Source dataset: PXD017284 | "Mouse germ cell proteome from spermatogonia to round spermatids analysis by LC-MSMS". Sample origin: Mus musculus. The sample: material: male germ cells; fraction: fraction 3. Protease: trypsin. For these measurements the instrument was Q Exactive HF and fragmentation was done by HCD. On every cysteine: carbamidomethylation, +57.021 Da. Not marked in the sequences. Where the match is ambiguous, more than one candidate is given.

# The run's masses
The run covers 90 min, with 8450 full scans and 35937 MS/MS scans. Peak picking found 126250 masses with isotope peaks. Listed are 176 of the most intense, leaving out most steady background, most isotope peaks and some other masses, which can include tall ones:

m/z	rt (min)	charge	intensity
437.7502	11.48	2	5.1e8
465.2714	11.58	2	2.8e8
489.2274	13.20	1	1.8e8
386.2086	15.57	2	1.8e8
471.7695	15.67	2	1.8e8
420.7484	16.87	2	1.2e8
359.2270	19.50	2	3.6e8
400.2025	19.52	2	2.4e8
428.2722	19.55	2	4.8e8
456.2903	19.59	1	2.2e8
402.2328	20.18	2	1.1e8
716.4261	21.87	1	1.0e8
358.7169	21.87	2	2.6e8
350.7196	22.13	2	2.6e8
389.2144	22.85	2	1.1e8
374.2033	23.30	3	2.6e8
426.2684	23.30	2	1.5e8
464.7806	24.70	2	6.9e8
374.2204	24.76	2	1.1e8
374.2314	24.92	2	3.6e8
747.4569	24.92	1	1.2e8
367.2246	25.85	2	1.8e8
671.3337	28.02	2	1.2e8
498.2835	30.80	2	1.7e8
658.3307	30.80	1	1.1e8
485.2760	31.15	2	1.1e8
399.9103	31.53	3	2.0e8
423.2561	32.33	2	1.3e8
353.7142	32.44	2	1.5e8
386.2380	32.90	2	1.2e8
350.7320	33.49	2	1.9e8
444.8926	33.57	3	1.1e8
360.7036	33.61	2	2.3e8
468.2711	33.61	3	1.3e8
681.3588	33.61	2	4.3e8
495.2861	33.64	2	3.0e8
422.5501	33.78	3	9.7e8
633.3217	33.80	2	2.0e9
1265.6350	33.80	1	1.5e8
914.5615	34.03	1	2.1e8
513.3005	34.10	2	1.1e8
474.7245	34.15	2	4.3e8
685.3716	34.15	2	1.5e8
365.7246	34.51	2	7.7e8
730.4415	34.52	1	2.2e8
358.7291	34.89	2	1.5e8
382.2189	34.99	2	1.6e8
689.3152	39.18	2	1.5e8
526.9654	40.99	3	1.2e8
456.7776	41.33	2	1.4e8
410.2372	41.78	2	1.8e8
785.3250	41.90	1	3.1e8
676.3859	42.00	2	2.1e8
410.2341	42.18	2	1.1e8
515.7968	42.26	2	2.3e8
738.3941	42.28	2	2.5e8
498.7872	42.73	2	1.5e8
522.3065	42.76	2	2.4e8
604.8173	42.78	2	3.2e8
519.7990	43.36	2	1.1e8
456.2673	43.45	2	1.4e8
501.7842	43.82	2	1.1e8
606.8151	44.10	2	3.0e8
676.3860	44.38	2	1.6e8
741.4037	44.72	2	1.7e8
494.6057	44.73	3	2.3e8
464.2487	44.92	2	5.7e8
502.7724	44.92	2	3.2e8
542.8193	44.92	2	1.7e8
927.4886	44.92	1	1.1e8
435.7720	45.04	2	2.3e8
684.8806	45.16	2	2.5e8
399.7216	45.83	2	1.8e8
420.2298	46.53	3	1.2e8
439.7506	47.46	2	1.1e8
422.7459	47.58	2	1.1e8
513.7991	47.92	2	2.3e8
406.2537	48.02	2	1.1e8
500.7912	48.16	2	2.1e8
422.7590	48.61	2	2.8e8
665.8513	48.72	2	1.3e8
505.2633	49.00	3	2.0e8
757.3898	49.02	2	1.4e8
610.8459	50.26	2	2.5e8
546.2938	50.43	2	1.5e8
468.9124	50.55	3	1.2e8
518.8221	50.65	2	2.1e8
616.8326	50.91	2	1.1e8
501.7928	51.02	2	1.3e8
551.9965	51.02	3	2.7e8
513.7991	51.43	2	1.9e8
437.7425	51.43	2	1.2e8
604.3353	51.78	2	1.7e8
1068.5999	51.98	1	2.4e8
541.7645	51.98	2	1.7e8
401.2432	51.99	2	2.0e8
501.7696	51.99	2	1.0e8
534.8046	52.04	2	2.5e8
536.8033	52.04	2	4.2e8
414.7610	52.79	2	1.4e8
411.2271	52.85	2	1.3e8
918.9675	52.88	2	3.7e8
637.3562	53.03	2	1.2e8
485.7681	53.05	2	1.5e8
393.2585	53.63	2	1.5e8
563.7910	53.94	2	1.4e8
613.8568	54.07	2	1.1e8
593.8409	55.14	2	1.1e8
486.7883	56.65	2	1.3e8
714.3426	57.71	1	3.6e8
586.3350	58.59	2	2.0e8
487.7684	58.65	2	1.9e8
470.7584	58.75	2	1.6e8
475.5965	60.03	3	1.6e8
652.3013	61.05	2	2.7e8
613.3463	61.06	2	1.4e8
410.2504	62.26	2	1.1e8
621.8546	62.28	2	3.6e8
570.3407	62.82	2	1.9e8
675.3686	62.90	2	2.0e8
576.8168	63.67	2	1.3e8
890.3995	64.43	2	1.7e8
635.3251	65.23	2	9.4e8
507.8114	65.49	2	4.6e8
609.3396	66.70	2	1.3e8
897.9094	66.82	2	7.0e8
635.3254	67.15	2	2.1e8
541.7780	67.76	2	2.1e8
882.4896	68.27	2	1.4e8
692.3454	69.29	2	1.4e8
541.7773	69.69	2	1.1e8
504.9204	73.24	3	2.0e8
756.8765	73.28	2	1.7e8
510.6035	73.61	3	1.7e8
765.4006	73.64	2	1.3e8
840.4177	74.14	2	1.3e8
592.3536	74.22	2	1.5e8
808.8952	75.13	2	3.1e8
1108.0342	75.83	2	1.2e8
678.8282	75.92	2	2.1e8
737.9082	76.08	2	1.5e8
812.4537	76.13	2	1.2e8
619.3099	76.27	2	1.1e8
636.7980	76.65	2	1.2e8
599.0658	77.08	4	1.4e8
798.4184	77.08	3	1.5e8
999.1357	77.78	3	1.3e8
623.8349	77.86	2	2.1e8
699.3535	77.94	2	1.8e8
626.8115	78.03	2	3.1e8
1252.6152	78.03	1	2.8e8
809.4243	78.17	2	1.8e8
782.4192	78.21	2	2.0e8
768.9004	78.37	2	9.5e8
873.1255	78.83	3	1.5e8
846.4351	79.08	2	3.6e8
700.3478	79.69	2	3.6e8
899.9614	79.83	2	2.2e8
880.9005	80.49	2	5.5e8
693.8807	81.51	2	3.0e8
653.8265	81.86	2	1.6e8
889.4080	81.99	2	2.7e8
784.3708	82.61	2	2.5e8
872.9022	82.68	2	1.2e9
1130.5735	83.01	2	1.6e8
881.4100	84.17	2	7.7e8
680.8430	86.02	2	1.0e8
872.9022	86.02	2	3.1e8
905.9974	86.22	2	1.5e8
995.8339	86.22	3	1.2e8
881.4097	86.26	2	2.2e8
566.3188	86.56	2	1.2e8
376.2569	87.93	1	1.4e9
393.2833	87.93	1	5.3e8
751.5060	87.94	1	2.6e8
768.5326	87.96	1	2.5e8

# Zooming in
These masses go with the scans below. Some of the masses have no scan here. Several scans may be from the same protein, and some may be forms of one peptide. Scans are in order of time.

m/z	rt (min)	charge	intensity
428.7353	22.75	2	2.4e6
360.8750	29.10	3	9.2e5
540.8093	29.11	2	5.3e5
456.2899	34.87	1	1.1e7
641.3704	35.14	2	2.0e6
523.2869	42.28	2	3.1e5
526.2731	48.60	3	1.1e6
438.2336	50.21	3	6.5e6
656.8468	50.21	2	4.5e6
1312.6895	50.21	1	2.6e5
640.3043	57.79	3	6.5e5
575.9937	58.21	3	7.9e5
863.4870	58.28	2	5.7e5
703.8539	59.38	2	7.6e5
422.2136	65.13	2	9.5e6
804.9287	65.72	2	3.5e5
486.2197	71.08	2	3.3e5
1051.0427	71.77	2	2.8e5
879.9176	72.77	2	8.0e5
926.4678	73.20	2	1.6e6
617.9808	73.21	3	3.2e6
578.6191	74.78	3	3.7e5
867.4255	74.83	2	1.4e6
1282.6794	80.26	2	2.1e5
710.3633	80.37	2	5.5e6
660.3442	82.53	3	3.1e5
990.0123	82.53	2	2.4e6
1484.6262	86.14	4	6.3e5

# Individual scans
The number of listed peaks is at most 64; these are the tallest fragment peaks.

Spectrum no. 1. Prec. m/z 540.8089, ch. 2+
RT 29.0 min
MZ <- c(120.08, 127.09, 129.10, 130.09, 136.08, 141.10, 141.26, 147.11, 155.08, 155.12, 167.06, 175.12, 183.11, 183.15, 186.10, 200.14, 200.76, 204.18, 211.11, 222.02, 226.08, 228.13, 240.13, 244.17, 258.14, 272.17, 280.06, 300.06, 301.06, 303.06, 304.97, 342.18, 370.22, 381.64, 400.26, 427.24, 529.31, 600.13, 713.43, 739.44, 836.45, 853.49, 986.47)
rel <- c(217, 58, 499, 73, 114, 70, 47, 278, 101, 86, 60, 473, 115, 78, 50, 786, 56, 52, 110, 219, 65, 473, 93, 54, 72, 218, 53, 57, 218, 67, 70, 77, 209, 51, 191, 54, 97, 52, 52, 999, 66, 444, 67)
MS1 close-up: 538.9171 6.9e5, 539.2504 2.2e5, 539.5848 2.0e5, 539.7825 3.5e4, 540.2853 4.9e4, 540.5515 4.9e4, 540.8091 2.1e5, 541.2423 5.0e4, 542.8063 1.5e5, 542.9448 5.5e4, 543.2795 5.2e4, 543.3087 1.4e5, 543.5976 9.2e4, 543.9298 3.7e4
Peptide call: NLNPLEKPR (0.99)
Protein: Putative ATP-dependent RNA helicase TDRD12 (Tdrd12, Q9CWU0)
Peak identities:
y1: 175.12
y2: 272.17
y3: 400.26
y4: 529.31
y6: 739.44
y6++: 370.22
y7: 853.49
y7++: 427.24
b2: 228.13
b3: 342.18
b2-NH3: 211.11
a2: 200.14
EK-H2O internal: 240.13
EK internal: 258.14

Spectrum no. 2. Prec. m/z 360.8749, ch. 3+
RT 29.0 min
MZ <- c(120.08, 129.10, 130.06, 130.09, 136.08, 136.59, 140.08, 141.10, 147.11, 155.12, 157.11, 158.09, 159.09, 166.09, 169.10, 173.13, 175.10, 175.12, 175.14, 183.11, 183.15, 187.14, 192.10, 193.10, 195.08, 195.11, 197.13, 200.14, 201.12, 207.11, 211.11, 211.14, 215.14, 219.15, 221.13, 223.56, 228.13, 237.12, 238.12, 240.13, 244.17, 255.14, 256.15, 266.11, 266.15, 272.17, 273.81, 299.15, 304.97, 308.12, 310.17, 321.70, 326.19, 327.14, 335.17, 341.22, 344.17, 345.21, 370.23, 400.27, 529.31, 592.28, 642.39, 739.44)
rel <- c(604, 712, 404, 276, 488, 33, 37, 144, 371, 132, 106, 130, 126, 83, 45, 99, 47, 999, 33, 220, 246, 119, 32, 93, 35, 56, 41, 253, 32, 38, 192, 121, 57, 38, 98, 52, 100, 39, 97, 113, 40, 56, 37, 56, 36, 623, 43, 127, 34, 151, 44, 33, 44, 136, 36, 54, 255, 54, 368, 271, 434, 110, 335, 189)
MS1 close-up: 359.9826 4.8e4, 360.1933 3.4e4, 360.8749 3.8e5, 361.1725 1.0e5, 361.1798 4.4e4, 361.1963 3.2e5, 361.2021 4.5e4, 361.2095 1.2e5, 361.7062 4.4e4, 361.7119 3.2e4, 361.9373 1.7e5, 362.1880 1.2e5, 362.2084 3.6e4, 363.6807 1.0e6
The same neutral mass as scan 1, in a different charge state and at about the same time. The peaks in common include scan 1's b2, y1, y2, y3, y4, y6 and y6++.
Peptide call: NLNPLEKPR (0.99)
Protein: Putative ATP-dependent RNA helicase TDRD12 (Tdrd12, Q9CWU0)
Peak identities:
y1: 175.12
y2: 272.17
y2++: 136.59
y3: 400.27
y4: 529.31
y5: 642.39
y5++: 321.70
y6: 739.44
y6++: 370.23
b2: 228.13
y1-H2O: 157.11
y1-NH3: 158.09
y2-NH3: 255.14
y4-H2O++: 256.15
b2-NH3: 211.11
a2: 200.14

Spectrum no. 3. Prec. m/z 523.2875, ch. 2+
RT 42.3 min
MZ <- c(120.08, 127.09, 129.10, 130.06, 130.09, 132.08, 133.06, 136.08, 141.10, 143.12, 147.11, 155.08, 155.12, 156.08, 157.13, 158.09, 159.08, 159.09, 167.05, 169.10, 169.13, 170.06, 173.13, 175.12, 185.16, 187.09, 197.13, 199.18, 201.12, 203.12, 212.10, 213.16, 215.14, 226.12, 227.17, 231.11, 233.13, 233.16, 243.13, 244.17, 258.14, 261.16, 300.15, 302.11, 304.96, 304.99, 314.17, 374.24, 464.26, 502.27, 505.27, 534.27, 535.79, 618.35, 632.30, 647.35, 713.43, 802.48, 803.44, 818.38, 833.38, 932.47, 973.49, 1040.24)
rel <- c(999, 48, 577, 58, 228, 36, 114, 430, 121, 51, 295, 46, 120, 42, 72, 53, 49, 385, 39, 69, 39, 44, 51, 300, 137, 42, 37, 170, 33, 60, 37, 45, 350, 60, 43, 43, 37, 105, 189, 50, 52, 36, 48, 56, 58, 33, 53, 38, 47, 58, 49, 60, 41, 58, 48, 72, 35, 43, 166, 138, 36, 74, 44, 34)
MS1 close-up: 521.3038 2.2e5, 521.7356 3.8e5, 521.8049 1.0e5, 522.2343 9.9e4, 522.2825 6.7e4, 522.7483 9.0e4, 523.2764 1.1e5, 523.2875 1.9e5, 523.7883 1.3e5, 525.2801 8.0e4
Peptide call: IEGVLCGAVK (0.99)
Protein: Integrator complex subunit 1 (Ints1, Q6P4S8)
Peak identities:
y1: 147.11
y4: 374.24
y5: 534.27
y6: 647.35
y8: 803.44
y9: 932.47
b2: 243.13
b3: 300.15
y1-H2O: 129.10
y1-NH3: 130.09
a2: 215.14

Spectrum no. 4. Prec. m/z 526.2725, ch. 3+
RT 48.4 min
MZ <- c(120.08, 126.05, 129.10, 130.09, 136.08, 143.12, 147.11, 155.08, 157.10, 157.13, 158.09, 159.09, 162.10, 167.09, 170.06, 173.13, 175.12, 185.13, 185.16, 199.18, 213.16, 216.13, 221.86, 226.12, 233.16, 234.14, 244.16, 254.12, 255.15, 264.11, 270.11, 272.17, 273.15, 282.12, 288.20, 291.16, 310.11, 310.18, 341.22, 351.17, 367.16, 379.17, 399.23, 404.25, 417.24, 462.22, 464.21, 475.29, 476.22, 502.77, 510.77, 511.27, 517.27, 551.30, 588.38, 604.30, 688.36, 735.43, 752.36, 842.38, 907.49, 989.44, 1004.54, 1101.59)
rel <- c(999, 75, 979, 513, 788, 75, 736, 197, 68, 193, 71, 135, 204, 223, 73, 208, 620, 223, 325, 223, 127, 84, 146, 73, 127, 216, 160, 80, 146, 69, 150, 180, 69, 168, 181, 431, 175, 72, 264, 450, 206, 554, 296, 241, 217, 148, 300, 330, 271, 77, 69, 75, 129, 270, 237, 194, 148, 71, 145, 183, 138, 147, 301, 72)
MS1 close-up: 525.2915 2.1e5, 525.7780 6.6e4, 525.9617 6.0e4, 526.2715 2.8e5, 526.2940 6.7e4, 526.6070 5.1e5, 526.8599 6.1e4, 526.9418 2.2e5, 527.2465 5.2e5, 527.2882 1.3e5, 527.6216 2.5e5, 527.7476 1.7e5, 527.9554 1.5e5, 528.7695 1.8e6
Peptide call: PSGHPPPGDFIALGSK (0.99)
Protein: Integrator complex subunit 1 (Ints1, Q6P4S8)
Peak identities:
y1: 147.11
y2: 234.14
y3: 291.16
y4: 404.25
y5: 475.29
y6: 588.38
y7: 735.43
y9: 907.49
y10: 1004.54
y10++: 502.77
y11: 1101.59
y11++: 551.30
b4: 379.17
b5: 476.22
b9: 842.38
b10: 989.44
y1-H2O: 129.10
y1-NH3: 130.09
y2-H2O: 216.13
y14-NH3++: 688.36
a2: 157.10
a4: 351.17
PG internal: 155.08
IA-CO internal: 157.13
IA internal: 185.13
SGH-H2O internal: 264.11
PGD internal: 270.11
SGH internal: 282.12
PPGD internal: 367.16
PPPGD internal: 464.21
F immonium: 120.08

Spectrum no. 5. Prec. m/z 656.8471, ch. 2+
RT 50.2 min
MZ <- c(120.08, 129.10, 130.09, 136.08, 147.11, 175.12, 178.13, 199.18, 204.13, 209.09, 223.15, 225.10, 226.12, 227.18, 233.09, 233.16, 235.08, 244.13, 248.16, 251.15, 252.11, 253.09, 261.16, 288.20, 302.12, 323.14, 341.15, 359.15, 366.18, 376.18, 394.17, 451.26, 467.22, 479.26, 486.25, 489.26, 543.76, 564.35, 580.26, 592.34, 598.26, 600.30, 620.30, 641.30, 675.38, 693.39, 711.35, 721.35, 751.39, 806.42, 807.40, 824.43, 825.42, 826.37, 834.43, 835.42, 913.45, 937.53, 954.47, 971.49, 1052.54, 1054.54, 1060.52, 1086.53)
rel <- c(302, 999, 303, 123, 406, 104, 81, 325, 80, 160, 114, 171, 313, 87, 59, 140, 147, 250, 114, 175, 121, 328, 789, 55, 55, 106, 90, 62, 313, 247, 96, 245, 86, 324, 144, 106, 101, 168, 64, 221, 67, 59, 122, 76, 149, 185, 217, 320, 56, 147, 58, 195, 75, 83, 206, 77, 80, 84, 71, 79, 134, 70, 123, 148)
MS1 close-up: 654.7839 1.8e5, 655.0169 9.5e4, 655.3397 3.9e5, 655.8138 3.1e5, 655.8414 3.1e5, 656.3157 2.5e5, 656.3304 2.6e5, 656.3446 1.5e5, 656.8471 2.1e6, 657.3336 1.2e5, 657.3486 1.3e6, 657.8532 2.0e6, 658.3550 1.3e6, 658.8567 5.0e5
Peptide call: ILDHLTMIDNK (0.99)
Protein: Cytoskeleton-associated protein 5 (Ckap5, A2AGT5)
Peak identities:
y1: 147.11
y2: 261.16
y3: 376.18
y4: 489.26
y5: 620.30
y6: 721.35
y7: 834.43
y8: 971.49
y8++: 486.25
y9: 1086.53
y9++: 543.76
y10++: 600.30
b2: 227.18
b4: 479.26
b5: 592.34
b6: 693.39
b7: 824.43
b9: 1052.54
y1-H2O: 129.10
y1-NH3: 130.09
y2-NH3: 244.13
y3-NH3: 359.15
y8-NH3: 954.47
b6-H2O: 675.38
b7-H2O: 806.42
a2: 199.18
a4: 451.26
a5: 564.35
HL-CO internal: 223.15
DH-CO internal: 225.10
TM internal: 233.09
HL internal: 251.15
DH internal: 253.09
LDH internal: 366.18
DHLT internal: 467.22

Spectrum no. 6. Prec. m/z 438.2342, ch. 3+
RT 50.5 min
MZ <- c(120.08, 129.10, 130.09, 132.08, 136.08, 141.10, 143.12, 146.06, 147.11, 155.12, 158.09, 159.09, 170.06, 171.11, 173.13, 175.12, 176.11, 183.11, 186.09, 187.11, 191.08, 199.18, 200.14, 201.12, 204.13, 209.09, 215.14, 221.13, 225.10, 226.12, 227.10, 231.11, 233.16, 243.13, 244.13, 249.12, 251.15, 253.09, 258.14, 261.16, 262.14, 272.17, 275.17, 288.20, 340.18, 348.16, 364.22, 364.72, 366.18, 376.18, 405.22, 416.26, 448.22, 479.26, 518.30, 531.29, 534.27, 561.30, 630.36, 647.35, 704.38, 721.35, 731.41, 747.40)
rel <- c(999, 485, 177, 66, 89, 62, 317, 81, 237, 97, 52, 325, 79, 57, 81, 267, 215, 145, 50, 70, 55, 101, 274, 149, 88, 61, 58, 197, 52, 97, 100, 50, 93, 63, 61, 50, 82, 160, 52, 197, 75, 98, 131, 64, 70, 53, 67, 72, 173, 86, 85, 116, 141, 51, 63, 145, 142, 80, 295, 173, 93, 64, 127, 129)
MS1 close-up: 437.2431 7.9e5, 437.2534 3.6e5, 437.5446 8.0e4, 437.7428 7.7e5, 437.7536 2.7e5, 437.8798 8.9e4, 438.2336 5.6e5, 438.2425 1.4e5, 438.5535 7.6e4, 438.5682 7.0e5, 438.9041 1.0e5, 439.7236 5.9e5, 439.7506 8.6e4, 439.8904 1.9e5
The same neutral mass as scan 5, at another charge and at about the same time. The peaks in common include that scan's b4, y1, y2, y3 and y6.
Peptide call: ILDHLTMIDNK (0.90)
Protein: Cytoskeleton-associated protein 5 (Ckap5, A2AGT5)
Peak identities:
y1: 147.11
y2: 261.16
y3: 376.18
y6: 721.35
b4: 479.26
y1-H2O: 129.10
y1-NH3: 130.09
y2-NH3: 244.13
a2: 199.18

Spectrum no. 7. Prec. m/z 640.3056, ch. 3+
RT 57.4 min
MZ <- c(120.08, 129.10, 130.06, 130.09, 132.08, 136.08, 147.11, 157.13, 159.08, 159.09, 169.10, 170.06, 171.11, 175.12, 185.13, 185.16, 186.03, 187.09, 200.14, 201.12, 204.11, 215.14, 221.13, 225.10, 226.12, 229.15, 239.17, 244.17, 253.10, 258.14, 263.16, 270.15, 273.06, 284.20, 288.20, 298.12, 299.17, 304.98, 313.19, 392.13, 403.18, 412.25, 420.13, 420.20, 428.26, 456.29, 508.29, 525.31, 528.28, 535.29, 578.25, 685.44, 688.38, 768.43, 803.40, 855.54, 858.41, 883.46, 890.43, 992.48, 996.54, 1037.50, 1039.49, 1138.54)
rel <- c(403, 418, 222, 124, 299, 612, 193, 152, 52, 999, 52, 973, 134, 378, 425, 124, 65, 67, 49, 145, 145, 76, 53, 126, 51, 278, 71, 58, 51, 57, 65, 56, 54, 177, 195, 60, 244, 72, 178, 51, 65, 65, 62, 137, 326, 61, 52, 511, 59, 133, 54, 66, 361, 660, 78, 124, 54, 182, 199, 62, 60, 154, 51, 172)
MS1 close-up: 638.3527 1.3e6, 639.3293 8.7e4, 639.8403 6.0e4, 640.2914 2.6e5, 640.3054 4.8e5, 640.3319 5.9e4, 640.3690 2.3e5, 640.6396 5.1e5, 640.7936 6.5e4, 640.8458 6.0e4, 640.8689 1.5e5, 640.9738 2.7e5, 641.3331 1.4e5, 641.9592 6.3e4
Peptide call: WQEISHTFSDYPPGVR (0.99)
Protein: F-box only protein 6 (Fbxo6, Q9QZN4)
Peak identities:
y1: 175.12
y4: 428.26
y5: 525.31
y5++: 263.16
y6: 688.38
y7: 803.40
y8: 890.43
y9: 1037.50
y10: 1138.54
y5-NH3: 508.29
y15-NH3++: 858.41
b2-NH3: 298.12
F immonium: 120.08
Y immonium: 136.08
W immonium: 159.09

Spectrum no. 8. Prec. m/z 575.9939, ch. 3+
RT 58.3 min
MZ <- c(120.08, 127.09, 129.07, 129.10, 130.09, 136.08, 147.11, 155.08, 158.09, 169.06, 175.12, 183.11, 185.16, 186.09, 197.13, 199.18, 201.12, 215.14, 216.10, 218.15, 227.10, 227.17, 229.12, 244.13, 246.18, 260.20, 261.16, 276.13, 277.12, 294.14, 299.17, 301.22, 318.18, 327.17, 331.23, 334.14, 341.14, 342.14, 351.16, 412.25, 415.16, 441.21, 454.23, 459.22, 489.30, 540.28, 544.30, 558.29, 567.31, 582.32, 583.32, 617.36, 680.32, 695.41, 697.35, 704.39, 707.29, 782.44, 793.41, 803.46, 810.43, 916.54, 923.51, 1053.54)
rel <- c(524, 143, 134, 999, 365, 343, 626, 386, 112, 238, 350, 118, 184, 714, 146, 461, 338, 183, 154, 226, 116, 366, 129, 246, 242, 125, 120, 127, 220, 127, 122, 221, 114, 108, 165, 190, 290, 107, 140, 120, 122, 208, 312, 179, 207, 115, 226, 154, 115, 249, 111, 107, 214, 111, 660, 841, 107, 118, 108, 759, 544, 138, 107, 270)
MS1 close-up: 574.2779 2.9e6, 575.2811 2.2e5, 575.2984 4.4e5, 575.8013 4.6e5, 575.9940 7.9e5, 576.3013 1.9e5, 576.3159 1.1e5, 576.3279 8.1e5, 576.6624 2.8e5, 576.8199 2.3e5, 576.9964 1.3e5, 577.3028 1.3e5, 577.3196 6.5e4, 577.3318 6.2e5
Peptide call: DIKPENILVSQSGVVK (0.99)
Protein: Cyclin-dependent kinase-like 2 (Cdkl2, Q9QUK0)
Peak identities:
y1: 147.11
y2: 246.18
y5: 489.30
y6: 617.36
y7: 704.39
y8: 803.46
y9: 916.54
b2: 229.12
b5: 583.32
b6: 697.35
b7: 810.43
b8: 923.51
y1-H2O: 129.10
y1-NH3: 130.09
b6-NH3: 680.32
b7-NH3: 793.41
a2: 201.12
a7: 782.44
SGV internal: 244.13
PEN internal: 341.14
PENI internal: 454.23
PENIL internal: 567.31

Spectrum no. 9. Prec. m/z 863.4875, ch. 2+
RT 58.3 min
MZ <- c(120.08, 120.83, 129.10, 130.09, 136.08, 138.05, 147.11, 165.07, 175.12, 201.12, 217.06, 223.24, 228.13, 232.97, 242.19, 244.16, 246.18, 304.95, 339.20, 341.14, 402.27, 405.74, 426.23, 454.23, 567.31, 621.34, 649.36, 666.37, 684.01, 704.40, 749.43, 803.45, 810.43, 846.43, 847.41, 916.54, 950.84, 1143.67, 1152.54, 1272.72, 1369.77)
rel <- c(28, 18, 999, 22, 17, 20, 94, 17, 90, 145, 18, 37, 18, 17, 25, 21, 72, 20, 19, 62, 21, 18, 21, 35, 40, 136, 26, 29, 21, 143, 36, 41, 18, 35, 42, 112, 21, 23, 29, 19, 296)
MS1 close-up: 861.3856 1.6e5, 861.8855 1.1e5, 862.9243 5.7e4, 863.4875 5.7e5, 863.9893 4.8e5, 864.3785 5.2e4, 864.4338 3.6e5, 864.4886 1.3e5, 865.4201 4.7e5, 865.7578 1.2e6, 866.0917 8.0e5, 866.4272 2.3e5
Same neutral mass as scan 8, in a different charge state and at about the same time. Recurring here: that scan's b7, y1, y2, y7, y8 and y9.
Peptide call: DIKPENILVSQSGVVK (0.99)
Protein: Cyclin-dependent kinase-like 2 (Cdkl2, Q9QUK0)
Peak identities:
y1: 147.11
y2: 246.18
y4: 402.27
y7: 704.40
y8: 803.45
y9: 916.54
y11: 1143.67
y12: 1272.72
y13: 1369.77
y14++: 749.43
b7: 810.43
y1-H2O: 129.10
y1-NH3: 130.09
b3-H2O: 339.20
a2: 201.12
PEN internal: 341.14
PENI internal: 454.23
PENIL internal: 567.31

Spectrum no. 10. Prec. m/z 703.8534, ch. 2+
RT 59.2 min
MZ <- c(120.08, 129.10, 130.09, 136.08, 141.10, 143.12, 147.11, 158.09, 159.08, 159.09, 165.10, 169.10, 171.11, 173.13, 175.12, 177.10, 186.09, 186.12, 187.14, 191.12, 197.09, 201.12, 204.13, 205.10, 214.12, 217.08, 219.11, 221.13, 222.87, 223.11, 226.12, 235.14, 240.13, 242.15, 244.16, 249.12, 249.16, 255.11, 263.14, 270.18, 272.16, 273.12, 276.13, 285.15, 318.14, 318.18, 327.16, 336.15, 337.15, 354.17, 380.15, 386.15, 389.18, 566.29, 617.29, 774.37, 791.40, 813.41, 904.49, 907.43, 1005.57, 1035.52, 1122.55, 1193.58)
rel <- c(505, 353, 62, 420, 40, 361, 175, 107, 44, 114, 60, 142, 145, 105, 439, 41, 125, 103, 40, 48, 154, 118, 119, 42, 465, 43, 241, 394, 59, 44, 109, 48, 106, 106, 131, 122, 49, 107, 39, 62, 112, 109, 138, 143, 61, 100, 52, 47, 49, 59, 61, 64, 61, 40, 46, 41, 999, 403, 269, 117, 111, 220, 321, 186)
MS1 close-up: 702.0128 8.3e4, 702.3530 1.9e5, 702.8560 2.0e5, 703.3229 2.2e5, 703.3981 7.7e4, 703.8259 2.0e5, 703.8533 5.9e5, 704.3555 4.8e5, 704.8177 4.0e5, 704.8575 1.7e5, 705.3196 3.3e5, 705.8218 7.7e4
Peptide call: VNASMLPQYIDR (0.99)
Protein: Replication protein A 14 kDa subunit (Rpa3, Q9CQ71)
Peak identities:
y1: 175.12
y4: 566.29
y6: 791.40
y7: 904.49
y8: 1035.52
y9: 1122.55
y10: 1193.58
b2: 214.12
b3: 285.15
y1-NH3: 158.09
y2-NH3: 273.12
y6-NH3: 774.37
b2-NH3: 197.09
b4-H2O: 354.17
a2: 186.12
AS internal: 159.08
NA internal: 186.09
PQ internal: 226.12
PQY internal: 389.18
PQYID internal: 617.29
Y immonium: 136.08

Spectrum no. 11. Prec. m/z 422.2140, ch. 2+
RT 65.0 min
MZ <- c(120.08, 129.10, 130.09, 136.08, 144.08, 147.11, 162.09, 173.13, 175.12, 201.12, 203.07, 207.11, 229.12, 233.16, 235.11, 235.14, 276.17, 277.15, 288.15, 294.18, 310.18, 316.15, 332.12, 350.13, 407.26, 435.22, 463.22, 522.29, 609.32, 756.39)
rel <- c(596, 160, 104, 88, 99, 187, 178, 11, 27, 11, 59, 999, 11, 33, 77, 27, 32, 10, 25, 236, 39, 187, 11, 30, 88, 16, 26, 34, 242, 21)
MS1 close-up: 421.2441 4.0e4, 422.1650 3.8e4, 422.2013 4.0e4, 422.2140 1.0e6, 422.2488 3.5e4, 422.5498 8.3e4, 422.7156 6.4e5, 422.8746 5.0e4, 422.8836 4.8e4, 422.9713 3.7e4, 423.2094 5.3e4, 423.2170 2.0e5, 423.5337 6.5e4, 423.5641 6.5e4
Peptide call: SFSDLFK (0.99)
Protein: Transforming acidic coiled-coil-containing protein 3 (Tacc3, Q9JJ11)
Peak identities:
y1: 147.11
y2: 294.18
y3: 407.26
y4: 522.29
y5: 609.32
y6: 756.39
b2: 235.11
y1-H2O: 129.10
y1-NH3: 130.09
y2-H2O: 276.17
y2-NH3: 277.15
a2: 207.11
DL-CO internal: 201.12
SD internal: 203.07
DL internal: 229.12
SDL internal: 316.15
FSD-H2O internal: 332.12
FSD internal: 350.13
FSDL internal: 463.22
F immonium: 120.08

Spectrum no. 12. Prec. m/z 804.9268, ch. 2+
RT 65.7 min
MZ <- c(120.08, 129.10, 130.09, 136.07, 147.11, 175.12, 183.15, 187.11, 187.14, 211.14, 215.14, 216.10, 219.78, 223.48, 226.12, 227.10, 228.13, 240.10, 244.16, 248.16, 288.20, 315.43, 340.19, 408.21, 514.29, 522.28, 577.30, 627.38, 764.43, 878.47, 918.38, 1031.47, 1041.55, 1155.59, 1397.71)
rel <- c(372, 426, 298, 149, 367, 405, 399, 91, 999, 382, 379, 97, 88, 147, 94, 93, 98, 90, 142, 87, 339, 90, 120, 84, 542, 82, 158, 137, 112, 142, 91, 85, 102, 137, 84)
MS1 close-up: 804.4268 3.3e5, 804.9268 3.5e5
Peptide call: LPELNYNHLPELR via the M+1 peak (0.99)
Protein: Cyclin-dependent kinase-like 2 (Cdkl2, Q9QUK0)
Peak identities:
y1: 175.12
y2: 288.20
y4: 514.29
y5: 627.38
y6: 764.43
y7: 878.47
y8: 1041.55
y9: 1155.59
y11: 1397.71
b2: 211.14
b3: 340.19
a2: 183.15
PE internal: 227.10
LN internal: 228.13
Y immonium: 136.07

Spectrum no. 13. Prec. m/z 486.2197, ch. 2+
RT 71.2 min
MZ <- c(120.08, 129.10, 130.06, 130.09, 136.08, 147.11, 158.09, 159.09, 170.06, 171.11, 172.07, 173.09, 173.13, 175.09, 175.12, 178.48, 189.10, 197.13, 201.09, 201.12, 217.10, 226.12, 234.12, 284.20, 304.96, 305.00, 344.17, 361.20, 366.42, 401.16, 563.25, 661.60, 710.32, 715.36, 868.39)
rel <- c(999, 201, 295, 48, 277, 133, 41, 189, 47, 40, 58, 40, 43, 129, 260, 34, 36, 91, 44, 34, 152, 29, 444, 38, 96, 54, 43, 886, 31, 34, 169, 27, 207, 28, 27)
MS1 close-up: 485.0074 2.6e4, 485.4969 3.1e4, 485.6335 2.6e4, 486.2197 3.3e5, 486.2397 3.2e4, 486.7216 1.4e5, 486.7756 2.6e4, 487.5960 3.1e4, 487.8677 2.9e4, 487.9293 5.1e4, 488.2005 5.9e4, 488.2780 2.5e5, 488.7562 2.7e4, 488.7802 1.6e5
Peptide call: NFFSDWR (0.90)
Protein: DNA topoisomerase I, mitochondrial (Top1mt, Q8R4U6)
Peak identities:
y1: 175.12
y2: 361.20
y4: 563.25
y5: 710.32
y1-NH3: 158.09
y2-NH3: 344.17
a2: 234.12
F immonium: 120.08
W immonium: 159.09

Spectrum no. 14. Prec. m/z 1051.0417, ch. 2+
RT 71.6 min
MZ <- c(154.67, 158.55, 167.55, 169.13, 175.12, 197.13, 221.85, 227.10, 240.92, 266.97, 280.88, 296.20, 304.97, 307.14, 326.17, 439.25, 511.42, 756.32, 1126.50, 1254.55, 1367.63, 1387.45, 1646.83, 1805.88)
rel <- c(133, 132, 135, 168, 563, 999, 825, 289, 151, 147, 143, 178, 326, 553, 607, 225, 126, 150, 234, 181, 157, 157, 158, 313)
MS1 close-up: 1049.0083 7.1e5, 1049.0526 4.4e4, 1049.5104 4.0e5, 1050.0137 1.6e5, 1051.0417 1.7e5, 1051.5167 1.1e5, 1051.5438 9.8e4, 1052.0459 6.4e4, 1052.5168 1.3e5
Peptide call: VPVPEVLLQSEGATSSSICK (0.90)
Protein: Integrator complex subunit 1 (Ints1, Q6P4S8)
Peak identities:
y2: 307.14
y11: 1126.50
y12: 1254.55
y13: 1367.63
y17: 1805.88
b2: 197.13
b3: 296.20
a2: 169.13
VPE internal: 326.17
PEVL internal: 439.25

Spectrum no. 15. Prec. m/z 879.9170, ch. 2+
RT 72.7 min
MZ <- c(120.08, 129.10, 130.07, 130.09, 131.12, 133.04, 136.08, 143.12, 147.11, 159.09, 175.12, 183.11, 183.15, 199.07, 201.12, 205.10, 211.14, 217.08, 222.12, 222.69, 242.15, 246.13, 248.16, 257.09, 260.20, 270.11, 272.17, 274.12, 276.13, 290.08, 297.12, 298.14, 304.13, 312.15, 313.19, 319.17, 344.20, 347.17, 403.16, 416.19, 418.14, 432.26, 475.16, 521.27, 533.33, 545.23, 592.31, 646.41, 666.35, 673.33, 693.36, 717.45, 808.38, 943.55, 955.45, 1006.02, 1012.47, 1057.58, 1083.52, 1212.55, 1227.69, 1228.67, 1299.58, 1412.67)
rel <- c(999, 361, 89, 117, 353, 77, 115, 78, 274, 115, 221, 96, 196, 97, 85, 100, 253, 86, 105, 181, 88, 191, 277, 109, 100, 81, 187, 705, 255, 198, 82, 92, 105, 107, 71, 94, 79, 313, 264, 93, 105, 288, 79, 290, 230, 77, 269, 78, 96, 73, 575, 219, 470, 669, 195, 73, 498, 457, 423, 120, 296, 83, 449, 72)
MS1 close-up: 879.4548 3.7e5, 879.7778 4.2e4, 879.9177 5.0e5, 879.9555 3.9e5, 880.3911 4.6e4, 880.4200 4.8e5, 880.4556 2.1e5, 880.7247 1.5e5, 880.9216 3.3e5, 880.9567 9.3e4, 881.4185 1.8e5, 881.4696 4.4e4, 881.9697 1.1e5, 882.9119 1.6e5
Peptide call: AAFGLSEAGFN[Deamidated]TACLTK (0.99)
Protein: Succinate dehydrogenase [ubiquinone] flavoprotein subunit, mitochondrial (Sdha, Q8K2B3)
Peak identities:
y1: 147.11
y2: 248.16
y4: 521.27
y5: 592.31
y6: 693.36
y7: 808.38
y8: 955.45
y9: 1012.47
y10: 1083.52
y11: 1212.55
y12: 1299.58
y13: 1412.67
b4: 347.17
y1-H2O: 129.10
y1-NH3: 130.09
a4: 319.17
AFG internal: 276.13
F immonium: 120.08
C(cam) immonium: 133.04

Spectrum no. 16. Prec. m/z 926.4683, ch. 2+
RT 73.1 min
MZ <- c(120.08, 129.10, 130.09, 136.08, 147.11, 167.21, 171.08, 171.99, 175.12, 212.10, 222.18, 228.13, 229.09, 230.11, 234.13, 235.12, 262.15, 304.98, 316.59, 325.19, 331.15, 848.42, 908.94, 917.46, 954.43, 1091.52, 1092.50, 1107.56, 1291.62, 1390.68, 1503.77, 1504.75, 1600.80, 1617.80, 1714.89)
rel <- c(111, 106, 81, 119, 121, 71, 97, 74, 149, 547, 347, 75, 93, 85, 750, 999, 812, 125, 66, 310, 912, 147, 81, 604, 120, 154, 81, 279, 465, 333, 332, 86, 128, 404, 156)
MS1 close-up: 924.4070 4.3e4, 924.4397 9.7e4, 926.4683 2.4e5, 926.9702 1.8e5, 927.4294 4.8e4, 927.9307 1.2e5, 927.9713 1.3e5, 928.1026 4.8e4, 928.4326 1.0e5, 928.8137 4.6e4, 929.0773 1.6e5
Peptide call: HPNIVSLQDVLMQDSR (0.99)
Protein: Cyclin-dependent kinase 1 (Cdk1, P11440)
Peak identities:
y1: 175.12
y2: 262.15
y7: 848.42
y9: 1091.52
y11: 1291.62
y12: 1390.68
y13: 1503.77
y14: 1617.80
y15: 1714.89
b2: 235.12
y14-NH3: 1600.80
b3-H2O: 331.15
p-H2O++: 917.46
PN internal: 212.10
NI internal: 228.13
PNI internal: 325.19

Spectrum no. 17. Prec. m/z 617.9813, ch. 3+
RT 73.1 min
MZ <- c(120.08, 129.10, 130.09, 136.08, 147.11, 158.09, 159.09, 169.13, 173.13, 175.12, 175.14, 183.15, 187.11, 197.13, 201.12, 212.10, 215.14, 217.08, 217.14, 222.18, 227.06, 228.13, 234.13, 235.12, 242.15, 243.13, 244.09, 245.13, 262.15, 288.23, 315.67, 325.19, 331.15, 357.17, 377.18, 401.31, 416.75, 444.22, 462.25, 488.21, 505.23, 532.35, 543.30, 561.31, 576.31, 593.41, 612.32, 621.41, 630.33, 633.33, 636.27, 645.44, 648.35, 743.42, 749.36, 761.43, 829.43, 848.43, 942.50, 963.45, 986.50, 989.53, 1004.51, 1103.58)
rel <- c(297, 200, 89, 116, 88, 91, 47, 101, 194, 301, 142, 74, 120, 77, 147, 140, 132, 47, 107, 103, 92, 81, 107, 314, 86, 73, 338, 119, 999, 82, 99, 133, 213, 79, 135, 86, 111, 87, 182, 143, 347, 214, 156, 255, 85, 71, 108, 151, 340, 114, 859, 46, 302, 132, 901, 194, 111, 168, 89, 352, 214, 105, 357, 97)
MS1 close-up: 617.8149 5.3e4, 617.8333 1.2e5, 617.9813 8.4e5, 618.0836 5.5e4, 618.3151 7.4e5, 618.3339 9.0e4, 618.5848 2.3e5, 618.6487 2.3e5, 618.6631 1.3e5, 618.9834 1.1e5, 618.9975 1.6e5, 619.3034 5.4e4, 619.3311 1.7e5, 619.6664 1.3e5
The same neutral mass as scan 16, at another charge and at about the same time. Recurring here: scan 16's b2, y1, y2 and y7.
Peptide call: HPNIVSLQDVLMQDSR (0.99)
Protein: Cyclin-dependent kinase 1 (Cdk1, P11440)
Peak identities:
y1: 175.12
y2: 262.15
y3: 377.18
y4: 505.23
y5: 636.27
y6: 749.36
y7: 848.43
y8: 963.45
b2: 235.12
b4: 462.25
b5: 561.31
b6: 648.35
b7: 761.43
b9: 1004.51
b10: 1103.58
y1-NH3: 158.09
y4-NH3: 488.21
b3-H2O: 331.15
b5-H2O: 543.30
b6-H2O: 630.33
b6-H2O++: 315.67
b7-H2O: 743.42
b9-H2O: 986.50
SL-CO internal: 173.13
VS internal: 187.11
SL internal: 201.12
PN internal: 212.10
NI internal: 228.13
LQ internal: 242.15
QD internal: 244.09
PNI internal: 325.19
LQD internal: 357.17

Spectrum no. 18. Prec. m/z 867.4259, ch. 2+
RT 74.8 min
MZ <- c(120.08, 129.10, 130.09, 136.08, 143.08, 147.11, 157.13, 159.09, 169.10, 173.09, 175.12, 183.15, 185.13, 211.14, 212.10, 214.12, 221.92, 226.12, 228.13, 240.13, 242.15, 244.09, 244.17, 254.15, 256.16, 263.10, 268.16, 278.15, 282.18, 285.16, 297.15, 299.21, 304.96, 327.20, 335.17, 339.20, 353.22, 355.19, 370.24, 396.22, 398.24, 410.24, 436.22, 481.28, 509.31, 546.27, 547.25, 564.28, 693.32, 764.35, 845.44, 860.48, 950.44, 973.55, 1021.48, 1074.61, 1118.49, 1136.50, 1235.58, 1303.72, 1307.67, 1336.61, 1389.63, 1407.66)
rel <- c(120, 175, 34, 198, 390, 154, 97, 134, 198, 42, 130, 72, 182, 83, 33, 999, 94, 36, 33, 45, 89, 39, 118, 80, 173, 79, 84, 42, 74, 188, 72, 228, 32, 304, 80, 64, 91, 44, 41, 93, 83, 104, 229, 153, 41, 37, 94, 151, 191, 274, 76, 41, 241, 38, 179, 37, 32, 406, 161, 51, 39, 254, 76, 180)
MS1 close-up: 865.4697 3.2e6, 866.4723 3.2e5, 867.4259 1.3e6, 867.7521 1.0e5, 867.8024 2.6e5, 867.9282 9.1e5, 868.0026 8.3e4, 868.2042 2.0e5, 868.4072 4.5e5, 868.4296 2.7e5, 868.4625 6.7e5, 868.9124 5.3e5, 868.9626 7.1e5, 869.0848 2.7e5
Peptide call: AAALATVN[Deamidated]AWAEQTGMK (0.99)
Protein: Cytoskeleton-associated protein 5 (Ckap5, A2AGT5)
Peak identities:
y1: 147.11
y2: 278.15
y3: 335.17
y4: 436.22
y5: 564.28
y6: 693.32
y7: 764.35
y8: 950.44
y9: 1021.48
y10: 1136.50
y11: 1235.58
y12: 1336.61
y13: 1407.66
b2: 143.08
b3: 214.12
b4: 327.20
b5: 398.24
y1-H2O: 129.10
y1-NH3: 130.09
y5-H2O: 546.27
y5-NH3: 547.25
y10-H2O: 1118.49
y13-H2O: 1389.63
b6-H2O: 481.28
a4: 299.21
a5: 370.24
AL-CO internal: 157.13
AT internal: 173.09
AL internal: 185.13
AAL internal: 256.16
W immonium: 159.09

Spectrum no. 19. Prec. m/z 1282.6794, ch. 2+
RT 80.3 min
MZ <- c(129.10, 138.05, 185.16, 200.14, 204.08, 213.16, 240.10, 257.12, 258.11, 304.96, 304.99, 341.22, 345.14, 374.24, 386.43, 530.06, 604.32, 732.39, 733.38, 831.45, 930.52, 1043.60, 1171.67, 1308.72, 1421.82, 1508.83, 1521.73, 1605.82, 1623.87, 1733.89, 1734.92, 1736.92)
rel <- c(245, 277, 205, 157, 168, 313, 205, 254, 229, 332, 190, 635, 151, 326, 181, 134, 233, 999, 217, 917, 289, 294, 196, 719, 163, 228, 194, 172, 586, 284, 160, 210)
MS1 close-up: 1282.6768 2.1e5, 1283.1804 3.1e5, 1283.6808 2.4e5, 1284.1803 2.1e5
Peptide call: VLQQETEIDSIHQLVVGATENIK (0.99)
Protein: Syntaxin-18 (Stx18, Q8VDS8)
Peak identities:
y3: 374.24
y5: 604.32
y7: 732.39
y8: 831.45
y9: 930.52
y10: 1043.60
y11: 1171.67
y12: 1308.72
y13: 1421.82
y14: 1508.83
y15: 1623.87
y16: 1736.92
b2: 213.16
b3: 341.22
b13: 1521.73
b15: 1733.89
y1-H2O: 129.10
y15-H2O: 1605.82
a2: 185.16
QE-H2O internal: 240.10
QQ internal: 257.12
QE internal: 258.11
TEN internal: 345.14

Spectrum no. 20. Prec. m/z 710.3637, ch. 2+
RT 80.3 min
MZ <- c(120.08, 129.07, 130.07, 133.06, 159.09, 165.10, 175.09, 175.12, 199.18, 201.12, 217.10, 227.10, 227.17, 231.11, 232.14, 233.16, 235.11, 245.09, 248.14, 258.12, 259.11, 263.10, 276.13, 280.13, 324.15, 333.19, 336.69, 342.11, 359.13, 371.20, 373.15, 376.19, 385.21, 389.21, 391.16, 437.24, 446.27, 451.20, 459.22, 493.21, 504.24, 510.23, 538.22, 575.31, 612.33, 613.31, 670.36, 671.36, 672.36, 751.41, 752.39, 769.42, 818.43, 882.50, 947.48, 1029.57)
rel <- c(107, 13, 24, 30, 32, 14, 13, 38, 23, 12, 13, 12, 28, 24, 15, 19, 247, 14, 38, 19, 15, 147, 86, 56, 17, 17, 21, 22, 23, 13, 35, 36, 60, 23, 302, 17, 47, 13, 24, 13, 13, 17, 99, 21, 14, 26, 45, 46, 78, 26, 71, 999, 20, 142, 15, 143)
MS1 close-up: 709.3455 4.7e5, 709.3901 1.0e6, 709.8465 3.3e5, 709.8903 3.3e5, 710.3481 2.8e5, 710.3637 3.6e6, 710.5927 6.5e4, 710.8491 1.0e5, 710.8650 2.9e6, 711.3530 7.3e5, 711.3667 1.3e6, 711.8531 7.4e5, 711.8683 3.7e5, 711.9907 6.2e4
Peptide call: DFQFLPPELTGR (0.99)
Protein: Transforming acidic coiled-coil-containing protein 3 (Tacc3, Q9JJ11)
Peak identities:
y1: 175.12
y2: 232.14
y3: 333.19
y4: 446.27
y5: 575.31
y6: 672.36
y6++: 336.69
y7: 769.42
y7++: 385.21
y8: 882.50
y9: 1029.57
b2: 263.10
b3: 391.16
b4: 538.22
y7-NH3: 752.39
b2-H2O: 245.09
b3-H2O: 373.15
a2: 235.11
a4: 510.23
PE internal: 227.10
FQ-CO internal: 248.14
FQ internal: 276.13
PPE internal: 324.15
QFL internal: 389.21
LPPE internal: 437.24
F immonium: 120.08

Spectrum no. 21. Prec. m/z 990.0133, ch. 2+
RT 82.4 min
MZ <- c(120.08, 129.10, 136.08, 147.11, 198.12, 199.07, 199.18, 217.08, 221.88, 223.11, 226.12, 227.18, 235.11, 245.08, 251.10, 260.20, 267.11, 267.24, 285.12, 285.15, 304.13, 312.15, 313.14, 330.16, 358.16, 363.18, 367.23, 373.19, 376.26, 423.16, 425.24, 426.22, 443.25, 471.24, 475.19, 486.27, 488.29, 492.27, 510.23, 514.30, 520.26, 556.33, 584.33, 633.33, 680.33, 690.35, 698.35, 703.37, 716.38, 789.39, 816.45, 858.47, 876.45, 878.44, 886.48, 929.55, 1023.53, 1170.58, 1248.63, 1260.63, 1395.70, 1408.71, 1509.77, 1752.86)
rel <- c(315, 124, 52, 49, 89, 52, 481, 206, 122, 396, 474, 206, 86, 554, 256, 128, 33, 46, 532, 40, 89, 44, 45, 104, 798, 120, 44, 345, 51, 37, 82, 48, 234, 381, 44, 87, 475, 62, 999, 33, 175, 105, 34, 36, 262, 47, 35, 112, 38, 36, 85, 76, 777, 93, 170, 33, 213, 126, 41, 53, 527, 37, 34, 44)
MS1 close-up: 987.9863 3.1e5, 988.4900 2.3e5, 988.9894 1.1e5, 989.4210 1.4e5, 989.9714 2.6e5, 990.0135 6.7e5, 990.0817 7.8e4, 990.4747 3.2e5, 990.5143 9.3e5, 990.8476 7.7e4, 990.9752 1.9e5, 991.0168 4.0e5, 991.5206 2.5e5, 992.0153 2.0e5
Peptide call: IIN[Deamidated]ELPQFFPVGLPQHE (0.98)
Protein: Replication protein A 14 kDa subunit (Rpa3, Q9CQ71)
Peak identities:
y2: 285.12
y4: 510.23
y6: 680.33
y8: 876.45
y9: 1023.53
y10: 1170.58
y12: 1395.70
y12++: 698.35
y15: 1752.86
b2: 227.18
b4: 471.24
b5: 584.33
y2-H2O: 267.11
a2: 199.18
a4: 443.25
a5: 556.33
PQ-CO internal: 198.12
N[Deamidated]E-CO internal: 217.08
PQ internal: 226.12
N[Deamidated]E internal: 245.08
IN[Deamidated]E internal: 358.16
PQH internal: 363.18
PVGL internal: 367.23
PQF internal: 373.19
LPQF internal: 486.27
PQFF internal: 520.26
PQFFPV internal: 716.38
F immonium: 120.08

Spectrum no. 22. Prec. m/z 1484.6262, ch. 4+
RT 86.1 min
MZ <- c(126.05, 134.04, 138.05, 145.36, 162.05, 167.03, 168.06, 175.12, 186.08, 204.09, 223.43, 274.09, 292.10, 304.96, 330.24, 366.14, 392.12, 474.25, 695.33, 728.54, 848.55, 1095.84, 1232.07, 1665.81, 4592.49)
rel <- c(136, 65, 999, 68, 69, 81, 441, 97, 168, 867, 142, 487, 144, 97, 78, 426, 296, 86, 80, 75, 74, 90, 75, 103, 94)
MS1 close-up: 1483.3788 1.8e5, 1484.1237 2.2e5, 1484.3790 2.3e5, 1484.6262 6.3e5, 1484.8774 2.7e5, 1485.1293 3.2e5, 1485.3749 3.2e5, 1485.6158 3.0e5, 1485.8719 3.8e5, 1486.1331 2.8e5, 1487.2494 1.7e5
Peptide call: unidentified

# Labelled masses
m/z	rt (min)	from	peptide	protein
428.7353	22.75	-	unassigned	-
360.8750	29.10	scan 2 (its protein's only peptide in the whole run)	NLNPLEKPR	Tdrd12 (rests on one peptide)
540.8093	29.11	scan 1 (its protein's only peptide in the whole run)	NLNPLEKPR	Tdrd12 (rests on one peptide)
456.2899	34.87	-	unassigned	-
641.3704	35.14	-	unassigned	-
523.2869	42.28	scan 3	IEGVLCGAVK	Ints1
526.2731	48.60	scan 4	PSGHPPPGDFIALGSK	Ints1
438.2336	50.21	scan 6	ILDHLTMIDNK	Ckap5
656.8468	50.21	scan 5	ILDHLTMIDNK	Ckap5
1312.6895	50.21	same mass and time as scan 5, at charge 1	ILDHLTMIDNK	Ckap5
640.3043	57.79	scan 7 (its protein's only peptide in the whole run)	WQEISHTFSDYPPGVR	Fbxo6 (rests on one peptide)
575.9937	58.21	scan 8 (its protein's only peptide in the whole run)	DIKPENILVSQSGVVK	Cdkl2 (rests on one peptide)
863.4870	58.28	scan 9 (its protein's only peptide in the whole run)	DIKPENILVSQSGVVK	Cdkl2 (rests on one peptide)
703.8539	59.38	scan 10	VNASMLPQYIDR	Rpa3
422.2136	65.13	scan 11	SFSDLFK	Tacc3
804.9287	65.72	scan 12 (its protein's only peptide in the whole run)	LPELNYNHLPELR via the M+1 peak	Cdkl2 (rests on one peptide)
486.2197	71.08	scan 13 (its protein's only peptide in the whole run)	NFFSDWR	Top1mt (rests on one peptide)
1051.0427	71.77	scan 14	VPVPEVLLQSEGATSSSICK	Ints1
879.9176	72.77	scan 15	AAFGLSEAGFN[Deamidated]TACLTK	Sdha
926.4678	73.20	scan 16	HPNIVSLQDVLMQDSR	Cdk1
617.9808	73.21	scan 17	HPNIVSLQDVLMQDSR	Cdk1
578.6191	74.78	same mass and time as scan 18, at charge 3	AAALATVN[Deamidated]AWAEQTGMK	Ckap5
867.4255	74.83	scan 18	AAALATVN[Deamidated]AWAEQTGMK	Ckap5
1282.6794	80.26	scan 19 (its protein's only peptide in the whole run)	VLQQETEIDSIHQLVVGATENIK	Stx18 (rests on one peptide)
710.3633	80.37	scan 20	DFQFLPPELTGR	Tacc3
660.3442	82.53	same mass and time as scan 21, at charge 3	IIN[Deamidated]ELPQFFPVGLPQHE	Rpa3
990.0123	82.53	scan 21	IIN[Deamidated]ELPQFFPVGLPQHE	Rpa3
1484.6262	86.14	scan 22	unassigned	-

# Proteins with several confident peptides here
- Scans 3, 4 and 14: 3 peptides of Integrator complex subunit 1 (Ints1, Q6P4S8). These scans cover residues 18-33, 138-147 and 1820-1839 of its 2195 residues.
- Scans 5, 6 and 18: 2 peptides of Cytoskeleton-associated protein 5 (Ckap5, A2AGT5). These scans cover residues 959-975 and 1775-1785 of its 2032 residues.
- Scans 8, 9 and 12: 2 peptides of Cyclin-dependent kinase-like 2 (Cdkl2, Q9QUK0). These scans cover residues 126-141 and 494-506 of its 568 residues.
- Scans 10 and 21: 2 peptides of Replication protein A 14 kDa subunit (Rpa3, Q9CQ71). These scans cover residues 12-23 and 105-121 of its 121 residues.
- Scans 11 and 20: 2 peptides of Transforming acidic coiled-coil-containing protein 3 (Tacc3, Q9JJ11). These scans cover residues 21-32 and 514-520 of its 631 residues.